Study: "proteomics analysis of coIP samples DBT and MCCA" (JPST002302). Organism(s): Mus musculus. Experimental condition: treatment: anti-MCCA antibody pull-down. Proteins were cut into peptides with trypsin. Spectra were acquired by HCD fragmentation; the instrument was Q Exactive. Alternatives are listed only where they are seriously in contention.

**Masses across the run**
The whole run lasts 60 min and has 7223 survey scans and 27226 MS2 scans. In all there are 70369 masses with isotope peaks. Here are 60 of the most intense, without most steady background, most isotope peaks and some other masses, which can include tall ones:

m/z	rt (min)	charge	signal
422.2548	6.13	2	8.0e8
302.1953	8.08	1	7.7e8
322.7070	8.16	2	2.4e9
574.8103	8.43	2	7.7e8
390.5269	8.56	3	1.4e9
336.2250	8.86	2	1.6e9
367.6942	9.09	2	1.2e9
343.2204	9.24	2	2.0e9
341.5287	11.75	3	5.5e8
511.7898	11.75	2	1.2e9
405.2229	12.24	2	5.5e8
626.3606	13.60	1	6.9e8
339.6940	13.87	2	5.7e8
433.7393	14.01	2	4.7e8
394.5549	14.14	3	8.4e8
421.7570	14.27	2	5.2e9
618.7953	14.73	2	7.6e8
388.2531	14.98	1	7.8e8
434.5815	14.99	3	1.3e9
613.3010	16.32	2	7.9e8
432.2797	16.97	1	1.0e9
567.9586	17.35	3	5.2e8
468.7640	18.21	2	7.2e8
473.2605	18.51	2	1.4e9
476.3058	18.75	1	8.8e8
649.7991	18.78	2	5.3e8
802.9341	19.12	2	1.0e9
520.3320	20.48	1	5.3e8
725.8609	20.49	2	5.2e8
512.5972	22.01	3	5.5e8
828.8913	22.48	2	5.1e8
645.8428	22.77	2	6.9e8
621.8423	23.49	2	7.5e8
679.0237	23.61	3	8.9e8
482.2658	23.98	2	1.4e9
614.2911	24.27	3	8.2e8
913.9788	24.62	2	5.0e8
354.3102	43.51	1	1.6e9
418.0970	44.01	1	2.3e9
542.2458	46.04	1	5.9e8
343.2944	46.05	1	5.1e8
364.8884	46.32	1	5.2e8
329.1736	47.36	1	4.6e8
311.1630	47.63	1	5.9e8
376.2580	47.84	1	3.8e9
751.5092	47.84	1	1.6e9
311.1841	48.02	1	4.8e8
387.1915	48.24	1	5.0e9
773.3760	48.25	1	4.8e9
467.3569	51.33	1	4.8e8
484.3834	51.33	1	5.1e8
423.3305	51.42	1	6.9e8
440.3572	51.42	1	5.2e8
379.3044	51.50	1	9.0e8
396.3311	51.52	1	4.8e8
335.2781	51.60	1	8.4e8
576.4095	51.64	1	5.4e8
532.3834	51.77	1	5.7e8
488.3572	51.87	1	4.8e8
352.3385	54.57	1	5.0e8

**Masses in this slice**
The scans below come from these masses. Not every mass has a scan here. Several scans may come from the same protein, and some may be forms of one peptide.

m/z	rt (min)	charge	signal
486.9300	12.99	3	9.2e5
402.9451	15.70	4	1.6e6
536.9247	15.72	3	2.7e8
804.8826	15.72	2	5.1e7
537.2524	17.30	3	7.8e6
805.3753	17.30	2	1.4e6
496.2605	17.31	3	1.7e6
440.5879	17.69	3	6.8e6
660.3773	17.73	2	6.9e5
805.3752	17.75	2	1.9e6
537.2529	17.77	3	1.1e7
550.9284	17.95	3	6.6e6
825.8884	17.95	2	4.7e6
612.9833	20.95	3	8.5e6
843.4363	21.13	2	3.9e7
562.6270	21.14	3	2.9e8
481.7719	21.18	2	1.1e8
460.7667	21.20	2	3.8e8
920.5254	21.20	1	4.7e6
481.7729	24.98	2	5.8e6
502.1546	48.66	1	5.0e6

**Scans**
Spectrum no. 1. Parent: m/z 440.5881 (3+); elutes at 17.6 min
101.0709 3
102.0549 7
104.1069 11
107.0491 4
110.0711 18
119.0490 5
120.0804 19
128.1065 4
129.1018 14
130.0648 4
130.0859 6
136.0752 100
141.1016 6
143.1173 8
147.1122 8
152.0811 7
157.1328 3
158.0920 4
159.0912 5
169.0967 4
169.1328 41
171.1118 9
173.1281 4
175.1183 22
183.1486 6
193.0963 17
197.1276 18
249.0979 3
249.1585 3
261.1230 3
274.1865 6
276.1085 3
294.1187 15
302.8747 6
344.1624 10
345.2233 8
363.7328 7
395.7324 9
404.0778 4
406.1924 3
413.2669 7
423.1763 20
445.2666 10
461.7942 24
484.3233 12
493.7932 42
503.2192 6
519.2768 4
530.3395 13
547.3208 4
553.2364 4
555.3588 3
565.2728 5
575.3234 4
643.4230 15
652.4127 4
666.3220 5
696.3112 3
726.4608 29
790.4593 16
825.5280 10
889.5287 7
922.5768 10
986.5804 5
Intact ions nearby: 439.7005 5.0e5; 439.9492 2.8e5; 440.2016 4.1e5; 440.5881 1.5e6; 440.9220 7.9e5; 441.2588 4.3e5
Candidate: IGYPVM(ox)IK(cam)AVR
P(correct): 90%
Protein: Methylcrotonoyl-CoA carboxylase subunit alpha, mitochondrial (Mccc1, Q99MR8)
Peak labels: 136.0752: immonium Y; 143.1173: a2; 158.0920: y1-17; 171.1118: b2; 175.1183: y1; 274.1865: y2; 344.1624: internal PVM(ox); 345.2233: y3; 363.7328: y6-64^2; 395.7324: y6^2; 413.2669: y7-64^2; 445.2666: y7^2; 461.7942: y8-64^2; 493.7932: y8^2; 530.3395: y4; 575.3234: y9^2; 643.4230: y5; 726.4608: y6-64; 790.4593: y6; 825.5280: y7-64; 889.5287: y7; 922.5768: y8-64; 986.5804: y8

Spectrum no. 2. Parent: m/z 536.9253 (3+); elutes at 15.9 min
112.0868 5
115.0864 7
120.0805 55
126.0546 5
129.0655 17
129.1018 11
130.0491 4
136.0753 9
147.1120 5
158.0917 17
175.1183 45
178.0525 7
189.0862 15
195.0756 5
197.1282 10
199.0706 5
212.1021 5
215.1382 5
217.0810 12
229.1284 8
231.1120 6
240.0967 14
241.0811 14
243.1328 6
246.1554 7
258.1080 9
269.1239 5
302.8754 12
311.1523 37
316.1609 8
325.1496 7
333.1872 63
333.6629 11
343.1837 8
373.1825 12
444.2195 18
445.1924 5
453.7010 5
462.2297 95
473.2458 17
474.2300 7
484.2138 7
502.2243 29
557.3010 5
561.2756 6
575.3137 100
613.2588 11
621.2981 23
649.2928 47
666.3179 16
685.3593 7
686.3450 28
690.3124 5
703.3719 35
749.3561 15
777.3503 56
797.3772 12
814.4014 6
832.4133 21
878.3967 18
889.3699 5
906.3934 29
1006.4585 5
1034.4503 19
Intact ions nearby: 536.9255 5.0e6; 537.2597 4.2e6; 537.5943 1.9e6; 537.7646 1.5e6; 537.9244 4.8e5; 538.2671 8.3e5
Candidate: SEREFQEQLESAR
P(correct): 99%
Protein: Methylcrotonoyl-CoA carboxylase subunit alpha, mitochondrial (Mccc1, Q99MR8)
Peak labels: 112.0868: immonium R-17; 120.0805: immonium F; 158.0917: y1-17; 175.1183: y1; 189.0862: a2; 199.0706: b2-18; 215.1382: internal LE-28; 217.0810: b2; 229.1284: y2-17; 240.0967: internal QE-18; 243.1328: internal LE; 246.1554: y2; 258.1080: internal QE; 316.1609: y3-17; 325.1496: b5^2; 333.1872: y3; 343.1837: y6-18^2; 373.1825: b3; 444.2195: y4-18; 453.7010: b7^2; 462.2297: y4; 474.2300: a4; 484.2138: b4-18; 502.2243: b4; 557.3010: y5-18; 561.2756: internal REFQ; 575.3137: y5; 621.2981: a5; 649.2928: b5; 685.3593: y6-18; 686.3450: y6-17; 703.3719: y6; 749.3561: a6; 777.3503: b6; 814.4014: y7-18; 832.4133: y7; 878.3967: a7; 889.3699: b7-17; 906.3934: b7; 1006.4585: a8; 1034.4503: b8

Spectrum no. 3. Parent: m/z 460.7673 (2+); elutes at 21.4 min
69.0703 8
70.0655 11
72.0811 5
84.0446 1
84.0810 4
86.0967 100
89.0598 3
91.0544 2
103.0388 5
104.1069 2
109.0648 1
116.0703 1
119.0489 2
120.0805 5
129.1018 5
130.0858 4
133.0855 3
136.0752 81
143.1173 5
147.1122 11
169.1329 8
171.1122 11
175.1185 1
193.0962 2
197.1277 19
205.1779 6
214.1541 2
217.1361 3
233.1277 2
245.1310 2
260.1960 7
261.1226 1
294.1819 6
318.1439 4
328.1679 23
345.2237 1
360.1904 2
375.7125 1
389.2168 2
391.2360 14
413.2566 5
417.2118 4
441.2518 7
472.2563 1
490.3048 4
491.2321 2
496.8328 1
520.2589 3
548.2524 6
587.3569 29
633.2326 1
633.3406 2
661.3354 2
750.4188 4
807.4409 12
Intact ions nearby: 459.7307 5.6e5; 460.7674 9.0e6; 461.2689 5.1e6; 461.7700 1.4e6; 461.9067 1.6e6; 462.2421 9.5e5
Relative to scan 1, the neutral mass is about 399.22 Da lighter. Recurring here: that scan's b2. Shifted by that mass, divided by the ion's charge: scan 1's y6 to 391.2360 (y3 here), y7 to 490.3048 (y4 here), y8 to 587.3569 (y5 here), y8^2 to 294.1819 (y5^2 here), y9^2 to 375.7125 (y6^2 here).
Candidate: IGYPVMIK
P(correct): 99%
Protein: Methylcrotonoyl-CoA carboxylase subunit alpha, mitochondrial (Mccc1, Q99MR8) (or a close relative)
Peak labels: 70.0655: immonium P; 72.0811: immonium V; 84.0810: immonium K-17; 86.0967: immonium L/I; 129.1018: y1-18; 130.0858: y1-17; 136.0752: immonium Y; 143.1173: a2; 147.1122: y1; 169.1329: internal PV-28; 171.1122: b2; 197.1277: internal PV; 217.1361: internal MI-28; 233.1277: internal YP-28; 245.1310: internal MI; 260.1960: y2; 261.1226: internal YP; 294.1819: y5^2; 318.1439: internal GYP; 328.1679: internal PVM; 360.1904: internal YPV; 375.7125: y6^2; 391.2360: y3; 417.2118: internal GYPV; 441.2518: internal PVMI; 490.3048: y4; 491.2321: internal YPVM; 587.3569: y5; 633.3406: a6; 661.3354: b6; 750.4188: y6; 807.4409: y7

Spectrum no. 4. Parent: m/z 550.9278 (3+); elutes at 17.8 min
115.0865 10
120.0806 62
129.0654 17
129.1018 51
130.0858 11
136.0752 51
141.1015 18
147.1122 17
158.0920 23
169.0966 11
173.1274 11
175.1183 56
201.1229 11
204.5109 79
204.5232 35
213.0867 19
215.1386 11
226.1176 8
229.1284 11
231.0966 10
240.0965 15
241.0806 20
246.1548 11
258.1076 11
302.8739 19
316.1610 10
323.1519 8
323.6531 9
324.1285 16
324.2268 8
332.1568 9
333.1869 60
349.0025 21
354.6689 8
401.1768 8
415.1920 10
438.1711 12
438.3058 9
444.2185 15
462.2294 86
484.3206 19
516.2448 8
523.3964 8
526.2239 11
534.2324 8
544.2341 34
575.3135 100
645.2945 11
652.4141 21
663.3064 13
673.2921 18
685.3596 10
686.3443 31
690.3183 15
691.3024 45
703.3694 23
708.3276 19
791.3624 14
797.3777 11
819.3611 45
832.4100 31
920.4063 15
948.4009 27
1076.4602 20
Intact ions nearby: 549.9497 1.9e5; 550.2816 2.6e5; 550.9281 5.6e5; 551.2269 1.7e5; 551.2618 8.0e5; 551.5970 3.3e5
Against scan 2, the neutral mass is about 42.01 Da heavier. The peaks in common include that scan's y1, y2, y3, y4, y5, y6 and y7. Shifted by that mass: that scan's b3 to 415.1920, b4 to 544.2341, b5 to 691.3024, b6 to 819.3611, b7 to 948.4009.
Candidate: (ac)-SEREFQEQLESAR
P(correct): 90%
Protein: Methylcrotonoyl-CoA carboxylase subunit alpha, mitochondrial (Mccc1, Q99MR8)
Peak labels: 120.0806: immonium F; 158.0920: y1-17; 175.1183: y1; 229.1284: y2-17; 231.0966: a2; 240.0965: internal QE-18; 241.0806: b2-18; 246.1548: y2; 258.1076: internal QE; 316.1610: y3-17; 333.1869: y3; 401.1768: b6-18^2; 415.1920: b3; 444.2185: y4-18; 462.2294: y4; 526.2239: b4-18; 544.2341: b4; 575.3135: y5; 663.3064: a5; 673.2921: b5-18; 685.3596: y6-18; 686.3443: y6-17; 691.3024: b5; 703.3694: y6; 791.3624: a6; 819.3611: b6; 832.4100: y7; 920.4063: a7; 948.4009: b7; 1076.4602: b8

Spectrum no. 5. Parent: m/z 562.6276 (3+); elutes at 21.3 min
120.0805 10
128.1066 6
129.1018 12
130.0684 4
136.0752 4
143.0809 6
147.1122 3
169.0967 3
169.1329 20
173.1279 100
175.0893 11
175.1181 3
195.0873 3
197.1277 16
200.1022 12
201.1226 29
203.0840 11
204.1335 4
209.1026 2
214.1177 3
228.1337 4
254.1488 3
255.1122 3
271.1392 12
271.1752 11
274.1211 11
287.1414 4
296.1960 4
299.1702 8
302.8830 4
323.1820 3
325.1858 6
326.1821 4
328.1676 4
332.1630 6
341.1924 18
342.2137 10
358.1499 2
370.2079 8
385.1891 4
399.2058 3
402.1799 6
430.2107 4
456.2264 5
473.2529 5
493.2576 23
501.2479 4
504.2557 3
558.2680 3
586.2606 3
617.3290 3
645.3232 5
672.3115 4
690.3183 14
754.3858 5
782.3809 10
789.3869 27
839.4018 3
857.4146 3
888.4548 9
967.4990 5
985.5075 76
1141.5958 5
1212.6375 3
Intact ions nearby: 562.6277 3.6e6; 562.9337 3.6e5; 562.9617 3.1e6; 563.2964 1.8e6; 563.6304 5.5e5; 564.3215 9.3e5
Candidate: SIMAAAGVPVVEGYHGK
P(correct): 99%
Protein: Methylcrotonoyl-CoA carboxylase subunit alpha, mitochondrial (Mccc1, Q99MR8)
Peak labels: 129.1018: y1-18; 136.0752: immonium Y; 143.0809: internal AA; 147.1122: y1; 169.1329: internal VP-28; 173.1279: a2; 175.0893: internal MA-28; 195.0873: internal HG; 197.1277: internal VP; 200.1022: internal AAG; 201.1226: b2; 203.0840: internal MA; 204.1335: y2; 214.1177: internal AAA; 228.1337: internal AGV; 254.1488: internal GVP; 271.1392: internal AAAG; 274.1211: internal MAA; 296.1960: internal VPV; 299.1702: internal AAGV; 323.1820: y3-18; 325.1858: internal AGVP; 332.1630: b3; 341.1924: y3; 358.1499: internal GYH; 385.1891: b4-18; 456.2264: b5-18; 493.2576: y9^2; 504.2557: y4; 645.3232: internal PVVEGY; 672.3115: y6-18; 690.3183: y6; 789.3869: y7; 888.4548: y8; 967.4990: y9-18; 985.5075: y9; 1141.5958: y11; 1212.6375: y12

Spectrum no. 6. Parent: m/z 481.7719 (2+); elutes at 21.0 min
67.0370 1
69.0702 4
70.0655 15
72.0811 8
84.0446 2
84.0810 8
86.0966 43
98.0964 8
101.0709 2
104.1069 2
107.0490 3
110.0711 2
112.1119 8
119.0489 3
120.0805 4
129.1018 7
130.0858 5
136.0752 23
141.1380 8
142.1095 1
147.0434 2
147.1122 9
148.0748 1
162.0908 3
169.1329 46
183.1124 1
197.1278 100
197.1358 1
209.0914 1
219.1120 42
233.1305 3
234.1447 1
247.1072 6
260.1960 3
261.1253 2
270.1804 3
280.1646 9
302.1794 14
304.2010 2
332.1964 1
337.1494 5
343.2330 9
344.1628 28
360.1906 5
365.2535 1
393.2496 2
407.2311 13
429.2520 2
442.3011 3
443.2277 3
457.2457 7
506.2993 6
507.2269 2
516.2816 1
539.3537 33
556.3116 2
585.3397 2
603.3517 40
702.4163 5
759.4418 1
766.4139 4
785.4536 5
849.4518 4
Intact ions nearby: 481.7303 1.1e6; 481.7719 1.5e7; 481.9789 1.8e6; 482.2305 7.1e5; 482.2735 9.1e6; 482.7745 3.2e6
Candidate: (+26)-IGYPVM(ox)IK
P(correct): 80%
Protein: Methylcrotonoyl-CoA carboxylase subunit alpha, mitochondrial (Mccc1, Q99MR8) (or a close relative), if the peptide is right
Peak labels: 70.0655: immonium P; 72.0811: immonium V; 84.0810: immonium K-17; 86.0966: immonium L/I; 112.1119: a1; 129.1018: y1-18; 130.0858: y1-17; 136.0752: immonium Y; 147.1122: y1; 169.1329: a2; 197.1278: b2; 233.1305: internal M(ox)I-28; 260.1960: y2; 261.1253: internal M(ox)I; 270.1804: y5-64^2; 302.1794: y5^2; 332.1964: a3; 343.2330: y3-64; 344.1628: internal PVM(ox); 360.1906: b3; 407.2311: y3; 442.3011: y4-64; 457.2457: b4; 506.2993: y4; 507.2269: internal YPVM(ox); 539.3537: y5-64; 556.3116: b5; 603.3517: y5; 702.4163: y6-64; 759.4418: y7-64; 766.4139: y6

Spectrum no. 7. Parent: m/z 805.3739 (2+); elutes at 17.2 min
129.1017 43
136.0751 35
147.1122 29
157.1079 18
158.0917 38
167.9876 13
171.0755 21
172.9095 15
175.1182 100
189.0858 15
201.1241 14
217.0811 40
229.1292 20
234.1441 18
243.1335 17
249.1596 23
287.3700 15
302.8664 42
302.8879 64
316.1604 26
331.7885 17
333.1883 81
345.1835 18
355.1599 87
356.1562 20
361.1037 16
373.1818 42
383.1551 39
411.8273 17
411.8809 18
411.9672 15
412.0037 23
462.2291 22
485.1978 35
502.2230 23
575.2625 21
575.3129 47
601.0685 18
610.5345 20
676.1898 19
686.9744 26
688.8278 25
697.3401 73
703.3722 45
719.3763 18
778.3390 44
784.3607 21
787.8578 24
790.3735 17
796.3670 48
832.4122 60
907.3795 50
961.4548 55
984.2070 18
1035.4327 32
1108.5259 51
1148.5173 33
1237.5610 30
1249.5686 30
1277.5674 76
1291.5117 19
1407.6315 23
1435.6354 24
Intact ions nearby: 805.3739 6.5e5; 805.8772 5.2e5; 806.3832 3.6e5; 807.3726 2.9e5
Against scan 2, the neutral mass is about 0.98 Da heavier. The peaks in common include scan 2's b3, b4, y1, y3, y4, y5, y6 and y7. Moved by the same mass: scan 2's b6 to 778.3390, b7 to 907.3795, b8 to 1035.4327.
Candidate: SEREFQ(deam)EQLESAR
P(correct): 99%
Protein: Methylcrotonoyl-CoA carboxylase subunit alpha, mitochondrial (Mccc1, Q99MR8)
Peak labels: 157.1079: y1-18; 158.0917: y1-17; 175.1182: y1; 189.0858: a2; 217.0811: b2; 229.1292: y2-17; 243.1335: internal LE; 316.1604: y3-17; 333.1883: y3; 345.1835: a3; 356.1562: b3-17; 373.1818: b3; 462.2291: y4; 485.1978: b4-17; 502.2230: b4; 575.3129: y5; 688.8278: y11-17^2; 697.3401: y11^2; 703.3722: y6; 778.3390: b6; 796.3670: p-18^2; 832.4122: y7; 907.3795: b7; 961.4548: y8; 1035.4327: b8; 1108.5259: y9; 1148.5173: b9; 1237.5610: y10; 1249.5686: a10; 1277.5674: b10; 1407.6315: a12; 1435.6354: b12

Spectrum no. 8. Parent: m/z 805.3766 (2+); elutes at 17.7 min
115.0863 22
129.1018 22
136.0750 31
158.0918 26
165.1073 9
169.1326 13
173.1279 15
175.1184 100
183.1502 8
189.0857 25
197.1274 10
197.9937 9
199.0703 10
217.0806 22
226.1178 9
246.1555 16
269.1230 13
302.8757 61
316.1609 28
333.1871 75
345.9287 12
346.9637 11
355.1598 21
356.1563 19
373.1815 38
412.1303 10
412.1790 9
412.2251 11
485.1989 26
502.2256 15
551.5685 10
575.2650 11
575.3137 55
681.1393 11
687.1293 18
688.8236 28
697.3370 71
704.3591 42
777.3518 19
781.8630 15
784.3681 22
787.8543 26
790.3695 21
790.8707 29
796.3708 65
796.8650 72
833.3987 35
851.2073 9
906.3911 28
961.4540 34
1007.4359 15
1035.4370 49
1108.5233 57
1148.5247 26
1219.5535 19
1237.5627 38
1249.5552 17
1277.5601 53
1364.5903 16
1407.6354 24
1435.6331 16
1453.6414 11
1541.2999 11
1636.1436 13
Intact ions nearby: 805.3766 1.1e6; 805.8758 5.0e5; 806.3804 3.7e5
Same precursor as scan 7 and at about the same time. A modification may sit on another residue here, which would move the fragments between the two sites. Shared peaks include scan 7's b12, y1, y3, y5, y8, y9, y10 and y11^2.
Candidate: SEREFQEQ(deam)LESAR
P(correct): 99%
Protein: Methylcrotonoyl-CoA carboxylase subunit alpha, mitochondrial (Mccc1, Q99MR8)
Peak labels: 158.0918: y1-17; 175.1184: y1; 189.0857: a2; 199.0703: b2-18; 217.0806: b2; 246.1555: y2; 316.1609: y3-17; 333.1871: y3; 356.1563: b3-17; 373.1815: b3; 485.1989: b4-17; 502.2256: b4; 575.3137: y5; 688.8236: y11-17^2; 697.3370: y11^2; 704.3591: y6; 777.3518: b6; 796.3708: p-18^2; 796.8650: p-17^2; 833.3987: y7; 906.3911: b7; 961.4540: y8; 1007.4359: a8; 1035.4370: b8; 1108.5233: y9; 1148.5247: b9; 1219.5535: y10-18; 1237.5627: y10; 1277.5601: b10; 1364.5903: b11; 1407.6354: a12; 1435.6331: b12

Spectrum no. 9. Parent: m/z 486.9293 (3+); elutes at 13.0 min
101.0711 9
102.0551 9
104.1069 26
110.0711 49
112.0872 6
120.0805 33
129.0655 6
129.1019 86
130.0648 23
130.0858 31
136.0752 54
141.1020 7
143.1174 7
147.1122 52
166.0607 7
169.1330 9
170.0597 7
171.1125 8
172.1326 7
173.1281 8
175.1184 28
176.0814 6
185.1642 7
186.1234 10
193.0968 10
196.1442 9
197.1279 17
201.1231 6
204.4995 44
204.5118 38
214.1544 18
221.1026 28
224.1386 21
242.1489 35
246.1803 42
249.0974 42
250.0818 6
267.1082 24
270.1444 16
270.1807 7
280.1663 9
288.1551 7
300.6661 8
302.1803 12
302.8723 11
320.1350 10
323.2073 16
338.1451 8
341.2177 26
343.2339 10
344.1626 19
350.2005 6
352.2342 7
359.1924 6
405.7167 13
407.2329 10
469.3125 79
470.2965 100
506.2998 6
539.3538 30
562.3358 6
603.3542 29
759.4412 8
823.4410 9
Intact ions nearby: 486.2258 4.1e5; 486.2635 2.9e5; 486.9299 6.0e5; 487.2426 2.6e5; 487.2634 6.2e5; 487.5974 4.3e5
Candidate: EHAGKIGYPVM(ox)IK
P(correct): 99%
Protein: Methylcrotonoyl-CoA carboxylase subunit alpha, mitochondrial (Mccc1, Q99MR8)
Peak labels: 102.0551: a1; 110.0711: immonium H; 129.1019: y1-18; 130.0858: y1-17; 136.0752: immonium Y; 147.1122: y1; 249.0974: b2-18; 267.1082: b2; 270.1807: y5-64^2; 302.1803: y5^2; 320.1350: b3-18; 338.1451: b3; 343.2339: y3-64; 344.1626: internal PVM(ox); 407.2329: y3; 506.2998: y4; 539.3538: y5-64; 603.3542: y5; 759.4412: y7-64; 823.4410: y7

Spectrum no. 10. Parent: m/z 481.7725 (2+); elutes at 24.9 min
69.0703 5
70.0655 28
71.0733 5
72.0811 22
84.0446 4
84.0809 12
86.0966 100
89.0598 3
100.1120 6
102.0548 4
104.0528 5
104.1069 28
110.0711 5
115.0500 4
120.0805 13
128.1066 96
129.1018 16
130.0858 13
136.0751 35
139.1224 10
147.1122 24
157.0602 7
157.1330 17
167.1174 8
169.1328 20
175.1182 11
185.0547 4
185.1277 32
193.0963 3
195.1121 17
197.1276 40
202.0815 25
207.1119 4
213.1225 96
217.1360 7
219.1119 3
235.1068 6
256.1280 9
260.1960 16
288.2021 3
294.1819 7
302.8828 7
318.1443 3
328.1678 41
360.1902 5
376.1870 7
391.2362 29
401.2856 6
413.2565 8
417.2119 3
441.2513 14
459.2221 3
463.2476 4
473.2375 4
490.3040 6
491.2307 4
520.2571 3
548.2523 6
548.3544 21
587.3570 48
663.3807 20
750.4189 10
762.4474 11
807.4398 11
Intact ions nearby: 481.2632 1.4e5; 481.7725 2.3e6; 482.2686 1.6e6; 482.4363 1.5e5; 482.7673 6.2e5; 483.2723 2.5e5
Relative to scan 3, the neutral mass is about 42.01 Da heavier. The peaks in common include that scan's y1, y2, y3, y4, y5, y5^2, y6 and y7. Moved by the same mass: that scan's b2 to 213.1225.
Candidate: (ac)-IGYPVMIK
P(correct): 90%
Protein: Methylcrotonoyl-CoA carboxylase subunit alpha, mitochondrial (Mccc1, Q99MR8) (or a close relative)
Peak labels: 70.0655: immonium P; 72.0811: immonium V; 84.0809: immonium K-17; 86.0966: immonium L/I; 104.0528: immonium M; 128.1066: a1; 129.1018: y1-18; 130.0858: y1-17; 136.0751: immonium Y; 147.1122: y1; 169.1328: internal PV-28; 185.1277: a2; 195.1121: b2-18; 197.1276: internal PV; 213.1225: b2; 260.1960: y2; 294.1819: y5^2; 318.1443: internal GYP; 328.1678: internal PVM; 360.1902: internal YPV; 376.1870: b3; 391.2362: y3; 417.2119: internal GYPV; 441.2513: internal PVMI; 473.2375: b4; 490.3040: y4; 491.2307: internal YPVM; 587.3570: y5; 750.4189: y6; 807.4398: y7

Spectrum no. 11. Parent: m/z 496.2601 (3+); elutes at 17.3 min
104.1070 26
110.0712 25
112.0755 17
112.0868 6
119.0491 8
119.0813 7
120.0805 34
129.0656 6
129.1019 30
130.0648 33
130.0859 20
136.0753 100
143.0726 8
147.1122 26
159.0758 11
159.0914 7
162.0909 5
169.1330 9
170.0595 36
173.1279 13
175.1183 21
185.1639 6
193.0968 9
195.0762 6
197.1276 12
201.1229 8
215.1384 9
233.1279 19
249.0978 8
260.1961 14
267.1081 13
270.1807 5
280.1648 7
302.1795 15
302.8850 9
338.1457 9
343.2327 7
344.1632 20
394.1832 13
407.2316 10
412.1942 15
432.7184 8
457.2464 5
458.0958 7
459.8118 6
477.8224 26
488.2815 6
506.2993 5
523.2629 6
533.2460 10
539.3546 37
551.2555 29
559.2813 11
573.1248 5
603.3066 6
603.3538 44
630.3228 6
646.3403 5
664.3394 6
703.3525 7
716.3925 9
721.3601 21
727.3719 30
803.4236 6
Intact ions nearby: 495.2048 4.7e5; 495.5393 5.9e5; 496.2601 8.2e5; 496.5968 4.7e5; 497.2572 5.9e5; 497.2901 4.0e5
Compared with scan 9, this peptide measures about 27.99 Da heavier. Shared peaks include that scan's b2, b3, y1, y3, y4, y5 and y5^2.
Candidate: EHAGK(fo)IGYPVM(ox)IK
P(correct): 90%
Protein: Methylcrotonoyl-CoA carboxylase subunit alpha, mitochondrial (Mccc1, Q99MR8)
Peak labels: 110.0712: immonium H; 129.1019: y1-18; 130.0859: y1-17; 136.0753: immonium Y; 147.1122: y1; 249.0978: b2-18; 260.1961: y2; 267.1081: b2; 270.1807: y5-64^2; 302.1795: y5^2; 338.1457: b3; 343.2327: y3-64; 344.1632: internal PVM(ox); 407.2316: y3; 457.2464: internal PVM(ox)I; 506.2993: y4; 523.2629: a5; 533.2460: b5-18; 539.3546: y5-64; 551.2555: b5; 603.3538: y5; 664.3394: b6; 703.3525: b7-18; 721.3601: b7

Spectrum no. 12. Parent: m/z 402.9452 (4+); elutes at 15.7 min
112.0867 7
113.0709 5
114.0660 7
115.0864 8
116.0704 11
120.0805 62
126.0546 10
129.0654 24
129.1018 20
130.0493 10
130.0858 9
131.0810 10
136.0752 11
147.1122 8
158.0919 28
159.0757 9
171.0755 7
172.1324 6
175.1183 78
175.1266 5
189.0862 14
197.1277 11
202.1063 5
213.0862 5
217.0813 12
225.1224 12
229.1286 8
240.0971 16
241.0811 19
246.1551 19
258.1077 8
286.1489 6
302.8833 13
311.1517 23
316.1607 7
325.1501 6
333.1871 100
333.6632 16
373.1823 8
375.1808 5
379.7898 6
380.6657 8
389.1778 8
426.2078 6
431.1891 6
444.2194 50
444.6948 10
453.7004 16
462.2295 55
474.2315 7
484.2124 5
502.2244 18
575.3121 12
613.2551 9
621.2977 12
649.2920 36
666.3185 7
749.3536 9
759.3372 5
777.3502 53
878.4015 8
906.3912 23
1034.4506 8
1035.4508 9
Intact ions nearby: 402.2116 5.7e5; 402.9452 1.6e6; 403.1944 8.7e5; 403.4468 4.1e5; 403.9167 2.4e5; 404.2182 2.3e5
The same neutral mass as scan 2, in a different charge state and at about the same time. Recurring here: that scan's b7, b7^2, b8, y1, y2, y3, y4 and y5.
Candidate: SEREFQEQLESAR
P(correct): 99%
Protein: Methylcrotonoyl-CoA carboxylase subunit alpha, mitochondrial (Mccc1, Q99MR8)
Peak labels: 112.0867: immonium R-17; 120.0805: immonium F; 131.0810: internal SA-28; 158.0919: y1-17; 159.0757: internal SA; 175.1183: y1; 189.0862: a2; 217.0813: b2; 229.1286: y2-17; 240.0971: internal QE-18; 246.1551: y2; 258.1077: internal QE; 286.1489: internal ER; 316.1607: y3-17; 325.1501: b5^2; 333.1871: y3; 373.1823: b3; 380.6657: b6-17^2; 389.1778: b6^2; 444.2194: y4-18; 444.6948: b7-18^2; 453.7004: b7^2; 462.2295: y4; 474.2315: a4; 484.2124: b4-18; 502.2244: b4; 575.3121: y5; 621.2977: a5; 649.2920: b5; 749.3536: a6; 759.3372: b6-18; 777.3502: b6; 878.4015: a7; 906.3912: b7; 1034.4506: b8; 1035.4508: b8 M+1

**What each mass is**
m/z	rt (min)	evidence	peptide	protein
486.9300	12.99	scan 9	EHAGKIGYPVM(ox)IK	Mccc1
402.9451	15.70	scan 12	SEREFQEQLESAR	Mccc1
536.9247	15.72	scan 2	SEREFQEQLESAR	Mccc1
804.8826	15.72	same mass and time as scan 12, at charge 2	SEREFQEQLESAR	Mccc1
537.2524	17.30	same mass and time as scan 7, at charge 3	SEREFQ(deam)EQLESAR	Mccc1
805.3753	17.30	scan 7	SEREFQ(deam)EQLESAR	Mccc1
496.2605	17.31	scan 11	EHAGK(fo)IGYPVM(ox)IK	Mccc1
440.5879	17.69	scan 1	IGYPVM(ox)IK(cam)AVR	Mccc1
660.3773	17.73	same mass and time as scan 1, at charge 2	IGYPVM(ox)IK(cam)AVR	Mccc1
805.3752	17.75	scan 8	SEREFQEQ(deam)LESAR	Mccc1
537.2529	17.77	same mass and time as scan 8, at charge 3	SEREFQEQ(deam)LESAR	Mccc1
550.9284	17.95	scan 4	(ac)-SEREFQEQLESAR	Mccc1
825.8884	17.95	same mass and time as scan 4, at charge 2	(ac)-SEREFQEQLESAR	Mccc1
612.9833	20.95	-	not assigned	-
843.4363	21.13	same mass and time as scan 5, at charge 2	SIMAAAGVPVVEGYHGK	Mccc1
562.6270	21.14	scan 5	SIMAAAGVPVVEGYHGK	Mccc1
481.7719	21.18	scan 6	(+26)-IGYPVM(ox)IK (uncertain)	Mccc1 (or a close relative), if the peptide is right
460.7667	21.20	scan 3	IGYPVMIK	Mccc1 (or a close relative)
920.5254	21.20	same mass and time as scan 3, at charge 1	IGYPVMIK	Mccc1 (or a close relative)
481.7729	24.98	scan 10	(ac)-IGYPVMIK	Mccc1 (or a close relative)
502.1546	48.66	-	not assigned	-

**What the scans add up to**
- Scans 1, 2, 3, 4, 5, 7, 8, 9, 10, 11 and 12: 5 peptides of Methylcrotonoyl-CoA carboxylase subunit alpha, mitochondrial (Mccc1, Q99MR8). These scans cover residues 164-180, 189-204 and 216-228 of its 717 residues. 1 of the peptides could also come from a close relative. Scan 6 may belong here too.